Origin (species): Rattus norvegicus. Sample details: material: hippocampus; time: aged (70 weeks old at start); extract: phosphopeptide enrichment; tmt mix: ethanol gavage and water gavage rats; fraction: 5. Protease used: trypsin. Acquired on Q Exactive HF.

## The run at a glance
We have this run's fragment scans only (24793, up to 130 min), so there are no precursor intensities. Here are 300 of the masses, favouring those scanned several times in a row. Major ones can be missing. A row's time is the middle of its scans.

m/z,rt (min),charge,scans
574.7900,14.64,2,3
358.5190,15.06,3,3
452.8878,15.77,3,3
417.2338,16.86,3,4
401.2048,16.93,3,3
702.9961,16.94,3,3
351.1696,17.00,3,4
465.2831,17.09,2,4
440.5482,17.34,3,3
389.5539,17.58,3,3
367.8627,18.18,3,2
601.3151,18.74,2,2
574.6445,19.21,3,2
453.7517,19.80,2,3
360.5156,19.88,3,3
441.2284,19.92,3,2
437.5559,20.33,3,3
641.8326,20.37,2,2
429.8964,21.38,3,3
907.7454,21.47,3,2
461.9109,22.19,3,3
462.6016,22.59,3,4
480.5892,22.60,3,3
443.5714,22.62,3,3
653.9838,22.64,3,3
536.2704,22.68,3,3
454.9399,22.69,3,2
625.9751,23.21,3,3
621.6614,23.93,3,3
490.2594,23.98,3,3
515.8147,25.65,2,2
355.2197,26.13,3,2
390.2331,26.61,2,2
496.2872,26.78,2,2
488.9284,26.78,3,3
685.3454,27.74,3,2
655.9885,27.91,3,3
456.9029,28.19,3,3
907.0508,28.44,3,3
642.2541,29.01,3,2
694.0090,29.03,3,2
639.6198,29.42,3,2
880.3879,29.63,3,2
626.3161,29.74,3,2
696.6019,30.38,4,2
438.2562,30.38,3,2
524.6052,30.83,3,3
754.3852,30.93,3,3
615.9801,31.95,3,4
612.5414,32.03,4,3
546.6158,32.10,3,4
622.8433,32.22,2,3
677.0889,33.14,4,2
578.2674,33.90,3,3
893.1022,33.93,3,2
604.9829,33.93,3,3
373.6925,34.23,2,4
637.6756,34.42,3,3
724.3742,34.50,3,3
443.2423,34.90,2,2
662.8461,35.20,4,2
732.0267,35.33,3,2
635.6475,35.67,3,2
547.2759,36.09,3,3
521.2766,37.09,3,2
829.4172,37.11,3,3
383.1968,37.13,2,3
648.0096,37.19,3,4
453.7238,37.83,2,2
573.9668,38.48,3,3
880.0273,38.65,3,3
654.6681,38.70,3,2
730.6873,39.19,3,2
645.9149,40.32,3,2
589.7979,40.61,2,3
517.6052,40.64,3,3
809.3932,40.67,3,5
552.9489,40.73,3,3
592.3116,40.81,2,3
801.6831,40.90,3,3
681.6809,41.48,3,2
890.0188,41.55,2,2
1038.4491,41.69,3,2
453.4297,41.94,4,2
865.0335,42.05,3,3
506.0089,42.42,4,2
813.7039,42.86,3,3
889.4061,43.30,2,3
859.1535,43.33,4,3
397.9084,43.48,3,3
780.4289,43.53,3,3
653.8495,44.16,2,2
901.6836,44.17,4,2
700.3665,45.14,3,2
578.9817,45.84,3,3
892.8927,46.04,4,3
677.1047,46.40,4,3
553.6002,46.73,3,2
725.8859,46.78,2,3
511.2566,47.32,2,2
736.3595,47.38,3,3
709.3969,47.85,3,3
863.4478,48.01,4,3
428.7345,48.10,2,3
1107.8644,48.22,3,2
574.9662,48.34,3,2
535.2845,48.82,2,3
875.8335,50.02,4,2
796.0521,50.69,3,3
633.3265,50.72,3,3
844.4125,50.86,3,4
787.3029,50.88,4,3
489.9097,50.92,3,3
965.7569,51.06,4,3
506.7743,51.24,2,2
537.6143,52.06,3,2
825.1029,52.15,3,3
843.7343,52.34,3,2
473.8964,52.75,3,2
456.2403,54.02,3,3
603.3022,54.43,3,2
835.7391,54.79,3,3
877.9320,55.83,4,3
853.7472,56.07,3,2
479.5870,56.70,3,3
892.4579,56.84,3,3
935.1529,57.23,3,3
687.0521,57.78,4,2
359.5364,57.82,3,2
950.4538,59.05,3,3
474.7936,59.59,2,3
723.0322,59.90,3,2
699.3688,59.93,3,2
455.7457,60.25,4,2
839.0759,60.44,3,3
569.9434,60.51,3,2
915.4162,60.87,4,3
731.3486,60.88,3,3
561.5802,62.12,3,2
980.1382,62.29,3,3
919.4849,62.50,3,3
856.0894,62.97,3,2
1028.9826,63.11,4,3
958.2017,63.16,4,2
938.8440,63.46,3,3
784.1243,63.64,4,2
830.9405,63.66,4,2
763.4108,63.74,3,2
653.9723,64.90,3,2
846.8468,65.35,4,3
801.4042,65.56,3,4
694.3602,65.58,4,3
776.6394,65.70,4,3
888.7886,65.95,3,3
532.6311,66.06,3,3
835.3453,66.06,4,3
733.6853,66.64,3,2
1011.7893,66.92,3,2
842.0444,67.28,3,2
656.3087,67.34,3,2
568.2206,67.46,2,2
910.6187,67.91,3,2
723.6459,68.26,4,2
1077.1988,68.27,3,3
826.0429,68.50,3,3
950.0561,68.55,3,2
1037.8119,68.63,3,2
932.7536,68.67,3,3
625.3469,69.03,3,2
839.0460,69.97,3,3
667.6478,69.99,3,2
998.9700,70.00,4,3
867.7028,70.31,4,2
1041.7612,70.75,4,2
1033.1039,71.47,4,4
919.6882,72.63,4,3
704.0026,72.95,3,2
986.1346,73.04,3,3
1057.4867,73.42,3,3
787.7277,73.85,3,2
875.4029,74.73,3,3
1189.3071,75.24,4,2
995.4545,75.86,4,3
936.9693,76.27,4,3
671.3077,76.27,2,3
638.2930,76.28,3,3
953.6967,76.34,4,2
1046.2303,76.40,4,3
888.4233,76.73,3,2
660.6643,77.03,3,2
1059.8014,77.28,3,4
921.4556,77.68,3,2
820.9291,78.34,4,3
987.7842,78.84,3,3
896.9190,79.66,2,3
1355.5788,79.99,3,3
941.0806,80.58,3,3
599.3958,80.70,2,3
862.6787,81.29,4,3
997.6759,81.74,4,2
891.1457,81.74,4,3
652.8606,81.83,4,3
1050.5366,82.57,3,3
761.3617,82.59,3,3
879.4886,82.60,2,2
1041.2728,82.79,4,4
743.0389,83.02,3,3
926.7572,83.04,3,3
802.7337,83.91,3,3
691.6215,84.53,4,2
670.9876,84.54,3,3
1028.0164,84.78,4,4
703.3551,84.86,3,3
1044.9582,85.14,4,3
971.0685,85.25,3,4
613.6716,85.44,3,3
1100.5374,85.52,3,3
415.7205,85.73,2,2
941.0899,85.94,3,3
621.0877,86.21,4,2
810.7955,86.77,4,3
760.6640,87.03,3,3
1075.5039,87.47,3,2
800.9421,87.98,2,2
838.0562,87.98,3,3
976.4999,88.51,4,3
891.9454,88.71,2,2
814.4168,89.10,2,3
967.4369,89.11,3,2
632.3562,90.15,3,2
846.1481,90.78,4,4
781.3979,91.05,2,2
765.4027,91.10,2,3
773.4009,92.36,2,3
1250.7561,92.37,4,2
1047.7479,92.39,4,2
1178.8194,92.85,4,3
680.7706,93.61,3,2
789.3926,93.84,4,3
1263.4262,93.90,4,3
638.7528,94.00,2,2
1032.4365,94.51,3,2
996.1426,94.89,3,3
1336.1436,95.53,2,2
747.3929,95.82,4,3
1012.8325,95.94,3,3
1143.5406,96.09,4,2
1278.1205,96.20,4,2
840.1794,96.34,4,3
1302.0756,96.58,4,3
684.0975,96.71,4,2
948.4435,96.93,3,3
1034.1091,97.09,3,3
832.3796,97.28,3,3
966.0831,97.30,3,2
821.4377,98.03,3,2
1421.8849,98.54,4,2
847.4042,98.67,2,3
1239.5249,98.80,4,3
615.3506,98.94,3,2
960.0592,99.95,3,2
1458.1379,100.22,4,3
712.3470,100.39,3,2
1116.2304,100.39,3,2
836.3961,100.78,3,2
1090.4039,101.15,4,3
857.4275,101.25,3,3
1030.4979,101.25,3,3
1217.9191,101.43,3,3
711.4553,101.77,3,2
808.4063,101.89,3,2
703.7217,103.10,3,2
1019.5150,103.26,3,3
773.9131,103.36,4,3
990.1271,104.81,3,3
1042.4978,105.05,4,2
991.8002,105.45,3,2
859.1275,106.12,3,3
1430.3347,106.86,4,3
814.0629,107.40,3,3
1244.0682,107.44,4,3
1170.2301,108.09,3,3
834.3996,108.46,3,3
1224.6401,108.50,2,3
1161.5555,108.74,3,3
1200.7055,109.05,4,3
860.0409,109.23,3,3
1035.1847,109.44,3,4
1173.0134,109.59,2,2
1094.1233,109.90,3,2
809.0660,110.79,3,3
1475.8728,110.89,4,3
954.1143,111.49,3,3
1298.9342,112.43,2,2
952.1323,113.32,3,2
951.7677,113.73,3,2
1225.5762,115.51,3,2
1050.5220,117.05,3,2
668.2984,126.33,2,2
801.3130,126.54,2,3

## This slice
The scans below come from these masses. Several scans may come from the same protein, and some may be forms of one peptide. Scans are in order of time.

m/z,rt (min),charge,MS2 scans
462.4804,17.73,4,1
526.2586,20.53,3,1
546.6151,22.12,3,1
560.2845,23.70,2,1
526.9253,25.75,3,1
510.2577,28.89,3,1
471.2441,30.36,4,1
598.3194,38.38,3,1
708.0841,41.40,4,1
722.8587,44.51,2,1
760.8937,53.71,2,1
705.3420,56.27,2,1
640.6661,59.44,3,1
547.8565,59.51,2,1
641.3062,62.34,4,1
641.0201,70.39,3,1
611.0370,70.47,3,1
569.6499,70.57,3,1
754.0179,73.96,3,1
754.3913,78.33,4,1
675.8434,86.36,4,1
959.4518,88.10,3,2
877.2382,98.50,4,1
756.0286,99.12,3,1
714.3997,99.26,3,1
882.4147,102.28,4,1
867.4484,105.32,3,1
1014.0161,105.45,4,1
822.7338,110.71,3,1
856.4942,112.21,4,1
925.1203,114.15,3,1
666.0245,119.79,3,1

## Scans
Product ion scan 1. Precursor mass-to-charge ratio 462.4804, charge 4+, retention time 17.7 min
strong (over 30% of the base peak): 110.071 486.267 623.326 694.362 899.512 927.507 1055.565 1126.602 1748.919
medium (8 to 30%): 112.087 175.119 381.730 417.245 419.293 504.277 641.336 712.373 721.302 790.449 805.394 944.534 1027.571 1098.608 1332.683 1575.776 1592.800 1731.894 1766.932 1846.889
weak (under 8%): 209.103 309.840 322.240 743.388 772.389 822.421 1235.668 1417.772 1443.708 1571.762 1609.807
Peak annotations:
mz,ion
175.119,y1
417.245,y3
721.302,y5
790.449,b5
927.507,b6
309.840,b6+++
1055.565,b7
1126.602,b8
486.267,y4-H3PO4
623.326,y5-H3PO4
694.362,y6-H3PO4
822.421,y7-H3PO4
1332.683,b10-H3PO4
899.512,a6
1027.571,a7
1098.608,a8
1846.889,precursor
209.103,internal AH
110.071,imm. H
112.087,imm. R-NH3
Best match: (tmtpro)-GSRGQHQAHS(ph)LER
P(correct): 99%

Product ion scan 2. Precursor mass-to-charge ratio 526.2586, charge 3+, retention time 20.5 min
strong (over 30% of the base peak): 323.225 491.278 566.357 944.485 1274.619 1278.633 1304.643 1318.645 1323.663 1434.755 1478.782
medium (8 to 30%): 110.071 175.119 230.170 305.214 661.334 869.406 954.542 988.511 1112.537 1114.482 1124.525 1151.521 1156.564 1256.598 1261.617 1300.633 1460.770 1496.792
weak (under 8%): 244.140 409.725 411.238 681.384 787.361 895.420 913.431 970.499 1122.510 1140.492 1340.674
Peak annotations:
mz,ion
175.119,y1
869.406,y6
1114.482,y8
1256.598,b8-H2O
110.071,imm. H
305.214,whole tag
Best match: (tmtpro)-SANMDHWQQR
P(correct): 35%
Also possible: anything else [65%]

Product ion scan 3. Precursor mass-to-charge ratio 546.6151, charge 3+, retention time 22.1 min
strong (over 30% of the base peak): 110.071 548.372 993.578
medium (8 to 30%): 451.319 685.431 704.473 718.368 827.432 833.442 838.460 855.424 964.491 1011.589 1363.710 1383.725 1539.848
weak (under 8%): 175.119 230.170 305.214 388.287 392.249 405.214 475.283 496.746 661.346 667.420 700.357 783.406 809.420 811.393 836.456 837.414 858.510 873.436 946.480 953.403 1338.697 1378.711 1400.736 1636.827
Peak annotations:
mz,ion
451.319,y1
548.372,y2
685.431,y3
953.403,b6
667.420,y3-H2O
475.283,b2-H3PO4
661.346,b4-H3PO4
718.368,b5-H3PO4
855.424,b6-H3PO4
496.746,b7-H3PO4++
110.071,imm. H
305.214,whole tag
Best match: (tmtpro)-TS(ph)GEGHHPK(tmtpro)
P(correct): 55%
Also possible: (tmtpro)-T(ph)SGEGHHPK(tmtpro) [45%]
Positional isomers that this scan does not fully resolve.

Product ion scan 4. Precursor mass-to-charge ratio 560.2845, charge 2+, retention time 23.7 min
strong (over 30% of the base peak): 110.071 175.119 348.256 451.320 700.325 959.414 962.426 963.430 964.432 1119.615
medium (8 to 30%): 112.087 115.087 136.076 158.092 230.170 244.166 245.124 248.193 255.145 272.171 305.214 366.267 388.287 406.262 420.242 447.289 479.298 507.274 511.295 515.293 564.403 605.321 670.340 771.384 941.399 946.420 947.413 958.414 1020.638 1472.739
Peak annotations:
mz,ion
175.119,y1
700.325,y6
420.242,b1
507.274,b2
670.340,b3
771.384,b4
158.092,y1-NH3
245.124,y2-NH3
112.087,imm. R-NH3
136.076,imm. Y
305.214,whole tag
Best match: (tmtpro)-DSYTSSR
P(correct): 99%

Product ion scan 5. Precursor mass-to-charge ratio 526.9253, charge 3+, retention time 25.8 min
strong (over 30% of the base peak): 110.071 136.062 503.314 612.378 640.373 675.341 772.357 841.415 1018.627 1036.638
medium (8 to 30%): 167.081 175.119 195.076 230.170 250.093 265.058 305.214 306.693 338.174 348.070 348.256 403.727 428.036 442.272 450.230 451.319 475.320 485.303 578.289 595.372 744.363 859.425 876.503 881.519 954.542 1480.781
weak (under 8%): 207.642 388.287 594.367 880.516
Peak annotations:
mz,ion
175.119,y1
450.230,y4
578.289,y5
675.341,y6
338.174,y6++
503.314,b2
640.373,b3
744.363,y7-H3PO4
841.415,y8-H3PO4
485.303,b2-H2O
403.727,b5-H3PO4++
475.320,a2
612.378,a3
265.058,internal PS(ph)
110.071,imm. H
305.214,whole tag
Best match: (tmtpro)-PTHPS(ph)PQSSTR
P(correct): 99%

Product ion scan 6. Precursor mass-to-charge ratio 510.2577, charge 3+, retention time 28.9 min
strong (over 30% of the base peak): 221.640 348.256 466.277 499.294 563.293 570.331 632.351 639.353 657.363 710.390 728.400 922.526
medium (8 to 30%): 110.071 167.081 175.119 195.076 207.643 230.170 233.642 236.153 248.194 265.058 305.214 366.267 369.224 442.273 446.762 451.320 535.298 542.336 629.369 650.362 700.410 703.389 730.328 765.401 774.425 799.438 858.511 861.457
Peak annotations:
mz,ion
175.119,y1
369.224,y3
466.277,y4
233.642,y4++
730.328,y6
442.273,b1
221.640,b1++
499.294,b2
570.331,b3
657.363,b4
728.400,b5
799.438,b6
535.298,y5-H3PO4
632.351,y6-H3PO4
703.389,y7-H3PO4
774.425,y8-H3PO4
861.457,y9-H3PO4
639.353,b4-H2O
710.390,b5-H2O
542.336,a3
629.369,a4
700.410,a5
265.058,internal PS(ph)
110.071,imm. H
305.214,whole tag
Best match: (tmtpro)-HGASAAPS(ph)PPPR
P(correct): 99%

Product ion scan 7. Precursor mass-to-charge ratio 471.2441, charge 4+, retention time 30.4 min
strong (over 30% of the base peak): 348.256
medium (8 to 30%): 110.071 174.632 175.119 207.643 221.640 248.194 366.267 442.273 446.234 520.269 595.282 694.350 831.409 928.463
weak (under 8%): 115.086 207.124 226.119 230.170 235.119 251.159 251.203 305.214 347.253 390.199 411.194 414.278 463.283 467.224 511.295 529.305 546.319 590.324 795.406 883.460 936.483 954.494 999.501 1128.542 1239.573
Peak annotations:
mz,ion
175.119,y1
467.224,y3
595.282,y4
694.350,y5
831.409,y6
928.463,y7
999.501,y8
1128.542,y9
442.273,b1
221.640,b1++
529.305,b2
883.460,b5
954.494,b6
1239.573,y10-NH3
511.295,b2-H2O
936.483,b6-H2O
414.278,a1
207.124,internal PH-CO
226.119,internal PQ
235.119,internal PH
110.071,imm. H
305.214,whole tag
Best match: (tmtpro)-HSPQEAPHVQYER
P(correct): 99%

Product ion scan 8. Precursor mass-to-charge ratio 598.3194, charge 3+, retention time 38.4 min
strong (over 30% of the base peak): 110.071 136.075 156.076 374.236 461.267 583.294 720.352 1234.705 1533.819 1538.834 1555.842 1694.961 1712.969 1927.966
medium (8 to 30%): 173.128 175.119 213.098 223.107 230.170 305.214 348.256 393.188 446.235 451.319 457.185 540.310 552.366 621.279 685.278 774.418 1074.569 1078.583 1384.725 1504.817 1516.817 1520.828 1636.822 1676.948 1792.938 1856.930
Peak annotations:
mz,ion
451.319,y1
552.366,y2
1234.705,y8
461.267,b2-H3PO4
1792.938,precursor
305.214,whole tag
Best match: (tmtpro)-SS(ph)PNRSEVTK(tmtpro)
P(correct): 50%
Also possible: (tmtpro)-S(ph)SPNRSEVTK(tmtpro) [35%]
Positional isomers that this scan does not fully resolve.

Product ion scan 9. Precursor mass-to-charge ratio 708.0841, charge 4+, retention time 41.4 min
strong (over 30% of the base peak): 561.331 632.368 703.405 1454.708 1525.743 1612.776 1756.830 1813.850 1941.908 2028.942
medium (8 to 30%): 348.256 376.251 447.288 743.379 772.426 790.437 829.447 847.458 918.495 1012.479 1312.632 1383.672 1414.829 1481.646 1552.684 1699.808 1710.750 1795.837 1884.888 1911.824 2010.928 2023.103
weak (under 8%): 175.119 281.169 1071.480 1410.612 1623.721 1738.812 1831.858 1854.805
Peak annotations:
mz,ion
175.119,y1
1410.612,y15
1481.646,y16
1552.684,y17
1623.721,y18
1710.750,y19
1854.805,y21
1911.824,y22
376.251,b1
447.288,b2
561.331,b3
632.368,b4
703.405,b5
790.437,b6
847.458,b7
918.495,b8
743.379,y9-H3PO4
1012.479,y12-H3PO4
1312.632,y15-H3PO4
1383.672,y16-H3PO4
1454.708,y17-H3PO4
1525.743,y18-H3PO4
1612.776,y19-H3PO4
1699.808,y20-H3PO4
1756.830,y21-H3PO4
1813.850,y22-H3PO4
1884.888,y23-H3PO4
1941.908,y24-H3PO4
772.426,b6-H2O
829.447,b7-H2O
348.256,a1
Best match: (tmtpro)-AANAASGAGGSSAAAGSRPGDGGS(ph)LGSGAR
P(correct): 55%
Also possible: (tmtpro)-AANAASGAGGSSAAAGSRPGDGGSLGS(ph)GAR [45%]
Positional isomers that this scan does not fully resolve.

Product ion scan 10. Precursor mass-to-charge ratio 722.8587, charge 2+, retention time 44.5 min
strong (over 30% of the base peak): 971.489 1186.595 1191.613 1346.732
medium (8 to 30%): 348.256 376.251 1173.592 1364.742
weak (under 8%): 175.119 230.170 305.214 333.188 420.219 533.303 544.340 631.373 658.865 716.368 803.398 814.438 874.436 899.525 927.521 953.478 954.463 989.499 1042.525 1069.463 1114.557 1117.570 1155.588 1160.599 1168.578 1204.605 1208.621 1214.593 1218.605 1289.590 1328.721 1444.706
Peak annotations:
mz,ion
175.119,y1
333.188,y3
420.219,y4
533.303,y5
1069.463,y11
376.251,b1
544.340,b3
631.373,b4
716.368,y8-H3PO4
803.398,y9-H3PO4
874.436,y10-H3PO4
971.489,y11-H3PO4
814.438,b7-H3PO4
927.521,b8-H3PO4
348.256,a1
1444.706,precursor
305.214,whole tag
Best match: (tmtpro)-APASGGS(ph)LSGTR
P(correct): 98%

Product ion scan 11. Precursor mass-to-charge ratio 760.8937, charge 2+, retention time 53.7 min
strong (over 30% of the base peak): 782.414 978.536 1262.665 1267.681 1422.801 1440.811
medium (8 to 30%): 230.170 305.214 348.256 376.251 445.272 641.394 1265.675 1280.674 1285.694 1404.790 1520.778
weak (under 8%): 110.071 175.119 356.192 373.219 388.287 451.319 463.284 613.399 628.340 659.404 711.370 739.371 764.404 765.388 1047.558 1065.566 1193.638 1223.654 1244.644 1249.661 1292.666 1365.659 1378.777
Peak annotations:
mz,ion
175.119,y1
373.219,y3
628.340,y6
782.414,y8
978.536,y10
376.251,b1
739.371,b4
356.192,y3-NH3
764.404,y8-H2O
765.388,y8-NH3
1047.558,y11-H3PO4
445.272,b2-H3PO4
641.394,b4-H3PO4
348.256,a1
1520.778,precursor
305.214,whole tag
Best match: (tmtpro)-AS(ph)PVPGPGTPTR
P(correct): 99%

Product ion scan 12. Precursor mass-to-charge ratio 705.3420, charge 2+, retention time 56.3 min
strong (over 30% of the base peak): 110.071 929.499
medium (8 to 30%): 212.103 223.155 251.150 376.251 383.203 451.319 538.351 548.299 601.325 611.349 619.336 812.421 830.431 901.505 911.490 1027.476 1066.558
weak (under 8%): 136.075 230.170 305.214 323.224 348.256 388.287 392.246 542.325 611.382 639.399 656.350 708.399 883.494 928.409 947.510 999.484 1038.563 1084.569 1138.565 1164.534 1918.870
Peak annotations:
mz,ion
383.203,y3
392.246,b1
928.409,b6
1027.476,b7
1164.534,b8
548.299,b3-H3PO4
619.336,b4-H3PO4
830.431,b6-H3PO4
929.499,b7-H3PO4
1066.558,b8-H3PO4
999.484,a7
656.350,precursor-H3PO4++
212.103,internal PN
223.155,internal HI-CO
251.150,internal HI
110.071,imm. H
305.214,whole tag
Best match: (tmtpro)-SSS(ph)APNVHIN
P(correct): 60%
Also possible: (tmtpro)-SS(ph)SAPNVHIN [35%]
Positional isomers that this scan does not fully resolve.

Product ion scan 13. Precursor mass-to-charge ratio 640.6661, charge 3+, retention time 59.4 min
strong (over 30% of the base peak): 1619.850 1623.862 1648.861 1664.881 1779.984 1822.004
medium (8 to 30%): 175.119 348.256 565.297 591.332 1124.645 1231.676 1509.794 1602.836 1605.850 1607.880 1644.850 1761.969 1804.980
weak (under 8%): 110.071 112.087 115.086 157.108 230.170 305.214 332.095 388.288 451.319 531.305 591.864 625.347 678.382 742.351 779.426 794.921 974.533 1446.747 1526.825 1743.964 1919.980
Peak annotations:
mz,ion
175.119,y1
591.332,y4
565.297,b2
678.382,b3
779.426,b4
157.108,y1-H2O
1231.676,b8-H3PO4
1919.980,precursor
112.087,imm. R-NH3
305.214,whole tag
Best match: (tmtpro)-MEITIRNS(ph)PYRR
P(correct): 80%
Also possible: (tmtpro)-MEIT(ph)IRNSPYRR [5%]; anything else [15%]
Positional isomers that this scan does not fully resolve.

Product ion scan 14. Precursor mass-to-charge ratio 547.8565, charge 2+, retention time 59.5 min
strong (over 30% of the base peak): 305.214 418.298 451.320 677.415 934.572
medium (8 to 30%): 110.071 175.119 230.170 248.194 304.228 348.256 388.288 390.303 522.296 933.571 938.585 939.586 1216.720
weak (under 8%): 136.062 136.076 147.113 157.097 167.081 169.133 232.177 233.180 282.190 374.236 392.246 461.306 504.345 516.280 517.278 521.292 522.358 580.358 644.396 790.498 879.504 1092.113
Peak annotations: nothing assigned
Best match: no confident match

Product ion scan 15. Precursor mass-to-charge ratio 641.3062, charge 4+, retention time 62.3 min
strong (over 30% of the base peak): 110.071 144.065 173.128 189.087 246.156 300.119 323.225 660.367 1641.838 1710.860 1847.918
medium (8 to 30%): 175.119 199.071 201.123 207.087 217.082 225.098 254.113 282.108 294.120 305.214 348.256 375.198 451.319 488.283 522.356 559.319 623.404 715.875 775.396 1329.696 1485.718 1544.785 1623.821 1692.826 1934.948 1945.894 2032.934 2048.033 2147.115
Peak annotations:
mz,ion
175.119,y1
246.156,y2
375.198,y3
488.283,y4
559.319,y5
660.367,y6
775.396,y7
1544.785,b12
110.071,imm. H
305.214,whole tag
Best match: (tmtpro)-DTTVISHSPNTSY(ph)DTALEAR
P(correct): 40%
Also possible: (tmtpro)-DT(ph)TVISHSPNTSYDTALEAR [20%]; (tmtpro)-DTT(ph)VISHSPNTSYDTALEAR [20%]; anything else [20%]
Positional isomers that this scan does not fully resolve.

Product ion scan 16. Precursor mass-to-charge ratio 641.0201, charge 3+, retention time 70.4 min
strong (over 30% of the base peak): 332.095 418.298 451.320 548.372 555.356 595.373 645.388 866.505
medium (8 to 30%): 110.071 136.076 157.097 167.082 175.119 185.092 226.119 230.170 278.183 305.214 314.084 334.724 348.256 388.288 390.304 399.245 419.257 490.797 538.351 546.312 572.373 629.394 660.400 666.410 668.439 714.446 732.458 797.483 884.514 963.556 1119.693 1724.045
Peak annotations:
mz,ion
451.320,y1
548.372,y2
732.458,y4
418.298,b1
555.356,b2
278.183,b2++
668.439,b3
334.724,b3++
797.483,b4
399.245,b4++
714.446,y4-H2O
866.505,b5-H3PO4
963.556,b6-H3PO4
546.312,b7-H3PO4++
390.304,a1
157.097,internal PS-CO
167.082,internal PS-H2O
185.092,internal PS
226.119,internal PQ
110.071,imm. H
305.214,whole tag
Best match: (tmtpro)-LHLES(ph)PQPSPK(tmtpro)
P(correct): 85%
Also possible: (tmtpro)-LHLESPQPS(ph)PK(tmtpro) [15%]
Positional isomers that this scan does not fully resolve.

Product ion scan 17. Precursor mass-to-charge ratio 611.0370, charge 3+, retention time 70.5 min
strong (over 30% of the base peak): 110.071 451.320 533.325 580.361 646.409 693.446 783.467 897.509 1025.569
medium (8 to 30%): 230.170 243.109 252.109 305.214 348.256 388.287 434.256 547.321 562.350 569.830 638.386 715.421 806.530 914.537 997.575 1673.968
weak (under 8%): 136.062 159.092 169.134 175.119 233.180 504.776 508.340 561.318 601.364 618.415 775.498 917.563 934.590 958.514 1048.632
Peak annotations:
mz,ion
451.320,y1
580.361,y2
693.446,y3
806.530,y4
934.590,y5
1048.632,y6
434.256,b1
533.325,b2
646.409,b3
783.467,b4
897.509,b5
1025.569,b6
569.830,b7++
562.350,y2-H2O
917.563,y5-NH3
504.776,b6-NH3++
561.318,b7-NH3++
618.415,a3
997.575,a6
243.109,internal NQ
252.109,internal HN
110.071,imm. H
305.214,whole tag
Best match: (tmtpro)-EVIHNQLLEK(tmtpro)
P(correct): 99%

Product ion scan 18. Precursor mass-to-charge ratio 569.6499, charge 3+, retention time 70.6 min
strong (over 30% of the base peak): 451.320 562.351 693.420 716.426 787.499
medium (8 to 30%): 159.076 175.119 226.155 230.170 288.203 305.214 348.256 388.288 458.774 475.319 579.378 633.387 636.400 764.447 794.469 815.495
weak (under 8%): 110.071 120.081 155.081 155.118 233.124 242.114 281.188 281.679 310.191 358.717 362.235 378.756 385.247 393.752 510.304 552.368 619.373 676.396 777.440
Peak annotations:
mz,ion
451.320,y1
579.378,y2
636.400,y3
693.420,y4
794.469,y5
362.235,b1
475.319,b2
562.351,b3
633.387,b4
281.679,y2-NH3++
619.373,y3-NH3
310.191,y3-NH3++
676.396,y4-NH3
777.440,y5-NH3
716.426,b5-H3PO4
815.495,b6-H3PO4
159.076,internal SA
305.214,whole tag
Best match: (tmtpro)-GLSAT(ph)VTGGQK(tmtpro)
P(correct): 99%

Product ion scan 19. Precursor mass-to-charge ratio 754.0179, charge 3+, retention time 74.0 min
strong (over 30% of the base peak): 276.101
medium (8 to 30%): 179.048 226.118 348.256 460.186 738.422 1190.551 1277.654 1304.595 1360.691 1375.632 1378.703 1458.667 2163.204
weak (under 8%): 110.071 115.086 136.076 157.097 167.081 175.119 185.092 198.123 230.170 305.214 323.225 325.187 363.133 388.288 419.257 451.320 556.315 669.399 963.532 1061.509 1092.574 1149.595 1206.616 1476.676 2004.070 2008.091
Peak annotations:
mz,ion
179.048,y1
276.101,y2
363.133,y3
460.186,y4
419.257,b1
556.315,b2
669.399,b3
1061.509,b6
1190.551,b7
1304.595,b9
1375.632,b10
1476.676,b11
738.422,b4-H3PO4
963.532,b6-H3PO4
1092.574,b7-H3PO4
1149.595,b8-H3PO4
1206.616,b9-H3PO4
1277.654,b10-H3PO4
1378.703,b11-H3PO4
1458.667,b11-H2O
157.097,internal PS-CO
167.081,internal PS-H2O
185.092,internal PS
198.123,internal PQ-CO
226.118,internal PQ
325.187,internal PQV
110.071,imm. H
305.214,whole tag
Best match: (tmtpro)-NHLS(ph)PQEGGATPQVPSPC(cam)
P(correct): 99%

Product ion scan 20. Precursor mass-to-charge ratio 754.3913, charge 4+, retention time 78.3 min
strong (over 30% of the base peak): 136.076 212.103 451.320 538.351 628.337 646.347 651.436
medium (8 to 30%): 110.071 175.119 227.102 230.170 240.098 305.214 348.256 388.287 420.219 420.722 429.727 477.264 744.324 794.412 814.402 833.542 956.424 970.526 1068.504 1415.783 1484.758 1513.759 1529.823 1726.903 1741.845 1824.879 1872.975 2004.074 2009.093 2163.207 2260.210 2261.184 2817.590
Peak annotations:
mz,ion
451.320,y1
538.351,y2
651.436,y3
1824.879,y14
1513.759,b11
814.402,b12++
1741.845,b14
833.542,y5-H3PO4
1484.758,y11-NH3
1726.903,y14-H3PO4
1415.783,b11-H3PO4
1529.823,b12-H3PO4
1872.975,b16-H3PO4
110.071,imm. H
305.214,whole tag
Best match: (tmtpro)-HRHPSLASS(ph)GVNGGTQLS(ph)ILSK(tmtpro)
P(correct): 40%
Also possible: (tmtpro)-HRHPSLAS(ph)SGVNGGTQLS(ph)ILSK(tmtpro) [25%]; (tmtpro)-HRHPS(ph)LASSGVNGGTQLS(ph)ILSK(tmtpro) [15%]; anything else [20%]
Positional isomers that this scan does not fully resolve.

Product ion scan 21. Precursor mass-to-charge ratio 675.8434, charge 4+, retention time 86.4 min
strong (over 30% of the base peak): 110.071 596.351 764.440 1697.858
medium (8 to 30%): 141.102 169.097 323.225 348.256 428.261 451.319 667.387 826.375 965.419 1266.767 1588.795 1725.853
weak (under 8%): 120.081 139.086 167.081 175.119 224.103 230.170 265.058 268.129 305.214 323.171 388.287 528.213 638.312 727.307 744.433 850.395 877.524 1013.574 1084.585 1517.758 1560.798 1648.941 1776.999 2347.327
Peak annotations:
mz,ion
175.119,y1
428.261,y4
596.351,y6
667.387,y7
764.440,y8
877.524,y9
1517.758,b12-H3PO4
1588.795,b13-H3PO4
1725.853,b14-H3PO4
141.102,internal PA-CO
169.097,internal PA
110.071,imm. H
305.214,whole tag
Best match: (tmtpro)-S(ph)PTMEQAVQTASAHLPAPAPVGR
P(correct): 75%
Also possible: (tmtpro)-SPT(ph)MEQAVQTASAHLPAPAPVGR [10%]; anything else [15%]
Positional isomers that this scan does not fully resolve.

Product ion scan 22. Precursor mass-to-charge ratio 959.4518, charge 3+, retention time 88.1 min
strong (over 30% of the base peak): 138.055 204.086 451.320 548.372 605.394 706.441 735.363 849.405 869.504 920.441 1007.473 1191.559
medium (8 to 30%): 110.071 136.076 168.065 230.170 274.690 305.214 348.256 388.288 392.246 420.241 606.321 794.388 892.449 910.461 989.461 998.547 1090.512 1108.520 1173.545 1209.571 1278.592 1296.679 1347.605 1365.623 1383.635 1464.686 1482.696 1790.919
Peak annotations:
mz,ion
451.320,y1
548.372,y2
274.690,y2++
605.394,y3
706.441,y4
869.504,y5
998.547,y6
420.241,b1
606.321,b2
735.363,b3
849.405,b4
920.441,b5
1007.473,b6
1108.520,b7
1209.571,b8
1383.635,b10
1482.696,b11
1296.679,y10-H3PO4
989.461,b6-H2O
1090.512,b7-H2O
1191.559,b8-H2O
1278.592,b9-H2O
1365.623,b10-H2O
1464.686,b11-H2O
392.246,a1
892.449,a5
136.076,imm. Y
305.214,whole tag
Best match: (tmtpro)-DWENASTTSSVAS(ph)GTEYTGPK(tmtpro)
P(correct): 75%
Also possible: (tmtpro)-DWENASTTSSVASGT(ph)EYTGPK(tmtpro) [20%]
Positional isomers that this scan does not fully resolve.

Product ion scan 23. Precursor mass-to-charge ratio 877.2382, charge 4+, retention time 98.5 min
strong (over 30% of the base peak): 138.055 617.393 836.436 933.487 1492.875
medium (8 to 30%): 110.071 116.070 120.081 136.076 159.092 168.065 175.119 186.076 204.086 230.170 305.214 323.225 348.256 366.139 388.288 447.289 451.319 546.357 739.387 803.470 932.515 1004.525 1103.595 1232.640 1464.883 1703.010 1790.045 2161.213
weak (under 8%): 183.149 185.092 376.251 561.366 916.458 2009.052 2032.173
Peak annotations:
mz,ion
175.119,y1
739.387,y6
836.436,y7
933.487,y8
1004.525,y9
1103.595,y10
1232.640,y11
376.251,b1
447.289,b2
546.357,b3
617.393,b4
803.470,b5
932.515,b6
1492.875,b9
1703.010,b11
1790.045,b12
2032.173,b14
2161.213,b15
916.458,y8-NH3
348.256,a1
1464.883,a9
561.366,internal AGK(tmtpro)
110.071,imm. H
159.092,imm. W
305.214,whole tag
Best match: (tmtpro)-AAVAWEAGK(tmtpro)PLSIEEIEVAPPQAHEVR
P(correct): 99%

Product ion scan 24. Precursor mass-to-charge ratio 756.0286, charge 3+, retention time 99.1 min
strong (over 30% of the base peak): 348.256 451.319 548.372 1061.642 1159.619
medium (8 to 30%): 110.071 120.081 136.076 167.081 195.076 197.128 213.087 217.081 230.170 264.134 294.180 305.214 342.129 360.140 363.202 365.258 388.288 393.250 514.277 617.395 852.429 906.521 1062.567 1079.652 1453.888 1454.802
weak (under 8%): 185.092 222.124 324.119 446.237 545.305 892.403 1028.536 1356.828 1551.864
Peak annotations:
mz,ion
451.319,y1
548.372,y2
852.429,y4
1062.567,y6
1159.619,y7
1454.802,y10
1551.864,y11
360.140,b3
617.395,y3-H3PO4
1061.642,y7-H3PO4
1356.828,y10-H3PO4
1453.888,y11-H3PO4
213.087,b2-H2O
342.129,b3-H2O
197.128,internal PV
217.081,internal SE
294.180,internal PPV
393.250,internal PPVV
110.071,imm. H
305.214,whole tag
Best match: (ac)-TSESTS(ph)PPVVPPLHS(ph)PK(tmtpro)
P(correct): 70%
Also possible: (ac)-TSES(ph)TSPPVVPPLHS(ph)PK(tmtpro) [15%]; (ac)-TS(ph)ESTSPPVVPPLHS(ph)PK(tmtpro) [5%]; (ac)-TSEST(ph)SPPVVPPLHS(ph)PK(tmtpro) [5%]
Positional isomers that this scan does not fully resolve.

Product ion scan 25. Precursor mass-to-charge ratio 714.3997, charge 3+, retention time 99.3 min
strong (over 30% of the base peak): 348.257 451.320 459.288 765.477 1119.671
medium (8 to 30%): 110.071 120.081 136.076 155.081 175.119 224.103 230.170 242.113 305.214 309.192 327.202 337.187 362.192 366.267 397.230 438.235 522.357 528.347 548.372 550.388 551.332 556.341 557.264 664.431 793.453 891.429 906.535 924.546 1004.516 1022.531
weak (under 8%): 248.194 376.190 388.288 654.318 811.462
Peak annotations:
mz,ion
451.320,y1
550.388,y2
664.431,y3
765.477,y4
1119.671,y8
557.264,b2
654.318,b3
1022.531,b7
551.332,y8-H2O++
459.288,b2-H3PO4
556.341,b3-H3PO4
811.462,b6-H3PO4
891.429,b6-H2O
924.546,b7-H3PO4
1004.516,b7-H2O
348.257,a1
155.081,internal PG
224.103,internal PGS-H2O
242.113,internal PGS
305.214,whole tag
Best match: (tmtpro)-AT(ph)PPASLPGSLTNVK(tmtpro)
P(correct): 99%

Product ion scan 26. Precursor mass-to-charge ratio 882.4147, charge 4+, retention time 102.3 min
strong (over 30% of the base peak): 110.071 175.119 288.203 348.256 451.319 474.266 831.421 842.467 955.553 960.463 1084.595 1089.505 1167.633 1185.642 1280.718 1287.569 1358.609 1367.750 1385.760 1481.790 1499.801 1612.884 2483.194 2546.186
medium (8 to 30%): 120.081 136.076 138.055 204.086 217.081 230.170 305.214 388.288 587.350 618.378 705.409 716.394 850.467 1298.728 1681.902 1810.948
Peak annotations:
mz,ion
175.119,y1
288.203,y2
474.266,y4
587.350,y5
716.394,y6
831.421,y7
960.463,y8
1089.505,y9
618.378,b3
705.409,b4
842.467,b5
955.553,b6
1084.595,b7
1185.642,b8
1298.728,b9
1385.760,b10
1499.801,b11
1612.884,b12
850.467,b13++
1287.569,y11-H3PO4
1358.609,y12-H3PO4
1167.633,b8-H2O
1280.718,b9-H2O
1367.750,b10-H2O
1481.790,b11-H2O
1681.902,b13-H2O
1810.948,b14-H2O
217.081,internal ES
110.071,imm. H
305.214,whole tag
Best match: (tmtpro)-IAESHLQ(deam)TISNLSENQAS(ph)EEEDELGELR
P(correct): 90%

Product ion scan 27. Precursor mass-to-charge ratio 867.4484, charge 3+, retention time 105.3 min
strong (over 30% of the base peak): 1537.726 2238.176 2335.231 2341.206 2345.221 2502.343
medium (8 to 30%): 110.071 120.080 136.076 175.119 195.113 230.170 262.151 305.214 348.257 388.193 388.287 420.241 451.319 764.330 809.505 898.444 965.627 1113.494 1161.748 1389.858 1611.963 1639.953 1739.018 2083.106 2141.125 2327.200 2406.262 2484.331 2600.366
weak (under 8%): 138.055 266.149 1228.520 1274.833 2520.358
Peak annotations:
mz,ion
175.119,y1
262.151,y2
420.241,b1
965.627,b3
1161.748,b5
1274.833,b6
1389.858,b7
1639.953,b9
1739.018,b10
388.193,y4-H3PO4
764.330,y7-H3PO4
1113.494,y10-H3PO4
1228.520,y11-H3PO4
1537.726,y14-H3PO4
2083.106,y16-H3PO4
1611.963,a9
120.080,imm. F
136.076,imm. Y
305.214,whole tag
Best match: (tmtpro)-DLK(tmtpro)PVLDSYVFNDGS(ph)SR
P(correct): 90%
Also possible: (tmtpro)-DLK(tmtpro)PVLDSYVFNDGSS(ph)R [5%]
Positional isomers that this scan does not fully resolve.

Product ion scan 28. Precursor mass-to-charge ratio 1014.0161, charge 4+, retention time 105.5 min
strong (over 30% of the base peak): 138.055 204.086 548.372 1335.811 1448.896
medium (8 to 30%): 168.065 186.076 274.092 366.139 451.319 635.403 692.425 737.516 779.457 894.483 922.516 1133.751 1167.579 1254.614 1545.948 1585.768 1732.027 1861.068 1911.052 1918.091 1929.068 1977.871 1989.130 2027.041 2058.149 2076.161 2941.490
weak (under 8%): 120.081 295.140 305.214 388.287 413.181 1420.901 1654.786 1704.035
Peak annotations:
mz,ion
451.319,y1
548.372,y2
635.403,y3
692.425,y4
779.457,y5
894.483,y6
1167.579,y9
1254.614,y10
1585.768,y13
1977.871,y16
737.516,b1
1133.751,b5
1335.811,b7
1448.896,b8
1545.948,b9
1732.027,b10
1861.068,b11
1918.091,b12
1989.130,b13
2076.161,b14
1654.786,y14-H3PO4
922.516,b11-NH3++
2058.149,b14-H2O
1420.901,a8
1704.035,a10
413.181,internal PWE
120.081,imm. F
305.214,whole tag
Best match: (tmtpro)-K(tmtpro)PSLVSDLPWEGASPQS(ph)PSFSGSEDSGSPK(tmtpro)
P(correct): 95%

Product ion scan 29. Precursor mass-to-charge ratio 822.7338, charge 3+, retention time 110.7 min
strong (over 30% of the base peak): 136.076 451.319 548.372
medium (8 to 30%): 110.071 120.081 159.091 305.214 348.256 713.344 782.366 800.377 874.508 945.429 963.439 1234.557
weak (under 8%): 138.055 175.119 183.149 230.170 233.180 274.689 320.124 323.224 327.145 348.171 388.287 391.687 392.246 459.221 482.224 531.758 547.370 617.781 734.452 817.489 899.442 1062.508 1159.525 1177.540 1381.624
Peak annotations:
mz,ion
451.319,y1
548.372,y2
274.689,y2++
734.452,y3
392.246,b1
713.344,b4
800.377,b5
963.439,b6
1062.508,b7
1177.540,b8
1234.557,b9
1381.624,b10
817.489,y4-H3PO4
874.508,y5-H3PO4
782.366,b5-H2O
899.442,b6-CH4SO
945.429,b6-H2O
1159.525,b8-H2O
320.124,internal DGF
120.081,imm. F
136.076,imm. Y
159.091,imm. W
305.214,whole tag
Best match: (tmtpro)-SSSM(ox)SYVDGFIGT(ph)WPK(tmtpro)
P(correct): 99%

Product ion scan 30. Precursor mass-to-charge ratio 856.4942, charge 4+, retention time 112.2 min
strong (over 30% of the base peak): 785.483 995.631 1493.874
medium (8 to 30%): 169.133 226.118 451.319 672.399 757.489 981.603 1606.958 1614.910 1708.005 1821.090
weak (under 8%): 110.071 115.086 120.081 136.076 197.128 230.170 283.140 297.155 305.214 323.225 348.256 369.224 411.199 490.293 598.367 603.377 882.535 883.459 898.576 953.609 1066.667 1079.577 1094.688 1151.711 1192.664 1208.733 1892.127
Peak annotations:
mz,ion
369.224,y3
898.576,y5
995.631,y6
1066.667,y7
1493.874,y11
1606.958,y12
1708.005,y13
1821.090,y14
1892.127,y15
490.293,b2
603.377,b3
883.459,b5
1079.577,b7
1192.664,b8
672.399,b4-H3PO4
785.483,b5-H3PO4
882.535,b6-H3PO4
981.603,b7-H3PO4
1094.688,b8-H3PO4
1151.711,b9-H3PO4
1208.733,b10-H3PO4
169.133,internal PV-CO
197.128,internal PV
226.118,internal PQ
283.140,internal GPQ
297.155,internal PQA
305.214,whole tag
Best match: (tmtpro)-NAIS(ph)LPVIGGPQALTLPTTQAPPK(tmtpro)PPR
P(correct): 99%

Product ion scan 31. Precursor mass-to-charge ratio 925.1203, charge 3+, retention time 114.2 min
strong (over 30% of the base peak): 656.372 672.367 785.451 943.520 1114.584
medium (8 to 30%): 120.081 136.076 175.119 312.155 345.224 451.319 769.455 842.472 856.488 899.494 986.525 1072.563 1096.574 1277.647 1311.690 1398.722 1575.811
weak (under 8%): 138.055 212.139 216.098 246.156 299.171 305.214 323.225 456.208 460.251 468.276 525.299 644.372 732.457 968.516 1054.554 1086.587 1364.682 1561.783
Peak annotations:
mz,ion
175.119,y1
246.156,y2
345.224,y3
460.251,y4
656.372,y6
769.455,y7
856.488,y8
943.520,y9
1072.563,y10
468.276,b1
525.299,b2
672.367,b3
785.451,b4
842.472,b5
899.494,b6
986.525,b7
1114.584,b8
1277.647,b9
1364.682,b10
1054.554,y10-H2O
1311.690,y13-H3PO4
1398.722,y14-H3PO4
1561.783,y15-H3PO4
968.516,b7-H2O
1096.574,b8-H2O
644.372,a3
1086.587,a8
216.098,internal SQ
312.155,internal PVD
120.081,imm. F
136.076,imm. Y
305.214,whole tag
Best match: (tmtpro)-YGFLGGSQYSGS(ph)LESSIPVDVAR
P(correct): 98%

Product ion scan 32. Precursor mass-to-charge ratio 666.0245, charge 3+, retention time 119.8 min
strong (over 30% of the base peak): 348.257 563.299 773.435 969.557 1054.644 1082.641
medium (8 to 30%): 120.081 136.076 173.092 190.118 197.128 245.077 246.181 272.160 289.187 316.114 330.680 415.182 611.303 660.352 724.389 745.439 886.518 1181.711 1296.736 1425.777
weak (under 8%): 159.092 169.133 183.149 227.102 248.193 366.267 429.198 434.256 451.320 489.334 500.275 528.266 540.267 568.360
Peak annotations: nothing assigned
Best match: no peptide assigned

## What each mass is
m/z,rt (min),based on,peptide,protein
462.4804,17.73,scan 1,(tmtpro)-GSRGQHQAHS(ph)LER,Plp1
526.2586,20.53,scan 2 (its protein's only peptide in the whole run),(tmtpro)-SANMDHWQQR (only a guess),"Mat2b, if the peptide is right (rests on one peptide)"
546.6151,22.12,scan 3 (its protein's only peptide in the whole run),(tmtpro)-TS(ph)GEGHHPK(tmtpro) (site uncertain),Ppp1r1b (rests on one peptide)
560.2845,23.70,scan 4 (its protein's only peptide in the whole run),(tmtpro)-DSYTSSR,Rbmx (rests on one peptide)
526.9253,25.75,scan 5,(tmtpro)-PTHPS(ph)PQSSTR,Camsap2
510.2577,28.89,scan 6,(tmtpro)-HGASAAPS(ph)PPPR,Tbc1d10b
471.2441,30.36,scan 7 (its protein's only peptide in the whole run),(tmtpro)-HSPQEAPHVQYER,Cntfr (rests on one peptide)
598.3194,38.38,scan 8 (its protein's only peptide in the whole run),(tmtpro)-SS(ph)PNRSEVTK(tmtpro) (site uncertain),Srek1ip1 (rests on one peptide)
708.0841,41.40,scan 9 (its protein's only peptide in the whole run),(tmtpro)-AANAASGAGGSSAAAGSRPGDGGS(ph)LGSGAR (site uncertain),Cdv3 (rests on one peptide)
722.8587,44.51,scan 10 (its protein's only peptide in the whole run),(tmtpro)-APASGGS(ph)LSGTR,Tbc1d10a (rests on one peptide)
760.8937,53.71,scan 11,(tmtpro)-AS(ph)PVPGPGTPTR,Tbc1d10b
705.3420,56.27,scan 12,(tmtpro)-SSS(ph)APNVHIN (site uncertain),Braf
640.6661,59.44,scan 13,(tmtpro)-MEITIRNS(ph)PYRR (site uncertain),Cdk11b
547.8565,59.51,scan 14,not assigned,-
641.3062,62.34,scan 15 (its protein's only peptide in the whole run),(tmtpro)-DTTVISHSPNTSY(ph)DTALEAR (only a guess),"Amot, if the peptide is right (rests on one peptide)"
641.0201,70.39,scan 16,(tmtpro)-LHLES(ph)PQPSPK(tmtpro) (site uncertain),Cdc42ep2
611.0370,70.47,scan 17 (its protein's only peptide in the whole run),(tmtpro)-EVIHNQLLEK(tmtpro),Pfdn1 (rests on one peptide)
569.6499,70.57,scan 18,(tmtpro)-GLSAT(ph)VTGGQK(tmtpro),Plp1
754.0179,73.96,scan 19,(tmtpro)-NHLS(ph)PQEGGATPQVPSPC(cam),Senp3
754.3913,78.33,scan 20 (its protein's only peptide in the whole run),(tmtpro)-HRHPSLASS(ph)GVNGGTQLS(ph)ILSK(tmtpro) (site uncertain),Adcyap1r1 (rests on one peptide)
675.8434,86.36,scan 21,(tmtpro)-S(ph)PTMEQAVQTASAHLPAPAPVGR (site uncertain),Lsm14a
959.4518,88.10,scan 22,(tmtpro)-DWENASTTSSVAS(ph)GTEYTGPK(tmtpro) (site uncertain),Camsap2
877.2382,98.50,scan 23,(tmtpro)-AAVAWEAGK(tmtpro)PLSIEEIEVAPPQAHEVR,Adh5
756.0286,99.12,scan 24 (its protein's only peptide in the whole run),(ac)-TSESTS(ph)PPVVPPLHS(ph)PK(tmtpro) (site uncertain),Csdc2 (rests on one peptide)
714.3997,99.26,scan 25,(tmtpro)-AT(ph)PPASLPGSLTNVK(tmtpro),Braf
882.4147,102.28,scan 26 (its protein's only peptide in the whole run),(tmtpro)-IAESHLQ(deam)TISNLSENQAS(ph)EEEDELGELR,Ppp1r1b (rests on one peptide)
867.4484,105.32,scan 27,(tmtpro)-DLK(tmtpro)PVLDSYVFNDGS(ph)SR (site uncertain),Tsg101
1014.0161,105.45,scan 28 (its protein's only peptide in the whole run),(tmtpro)-K(tmtpro)PSLVSDLPWEGASPQS(ph)PSFSGSEDSGSPK(tmtpro),Sntb2 (rests on one peptide)
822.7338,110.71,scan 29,(tmtpro)-SSSM(ox)SYVDGFIGT(ph)WPK(tmtpro),Camsap2
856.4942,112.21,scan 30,(tmtpro)-NAIS(ph)LPVIGGPQALTLPTTQAPPK(tmtpro)PPR,Cdc42ep2
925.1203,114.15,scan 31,(tmtpro)-YGFLGGSQYSGS(ph)LESSIPVDVAR,Tbc1d10b
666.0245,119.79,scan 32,not assigned,-

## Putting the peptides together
- Scans 1 and 18: 2 peptides of Myelin proteolipid protein (Plp1, P60203). These scans cover residues 112-122 and 125-137 of its 277 residues.
- Scans 3 and 26: 2 peptides of Protein phosphatase 1 regulatory subunit 1B (Ppp1r1b, Q6J4I0). These scans cover residues 57-65 and 85-112 of its 205 residues.
- Scans 5, 22 and 29: 3 peptides of Calmodulin-regulated spectrin-associated protein 2 (Camsap2, D4AEC2). These scans cover residues 400-415, 948-958 and 1312-1332 of its 1470 residues.
- Scans 6, 11 and 31: 3 peptides of TBC1 domain family, member 10b (Predicted) (Tbc1d10b, A6I9M3). These scans cover residues 15-26, 127-138 and 290-312 of its 795 residues.
- Scans 12 and 25: 2 peptides of non-specific serine/threonine protein kinase (Braf, F1M9C3). These scans cover residues 315-324 and 352-366 of its 720 residues.
- Scans 16 and 30: 2 peptides of Cdc42 effector protein 2 (Cdc42ep2, Q5PQP4). These scans cover residues 106-143 of its 214 residues.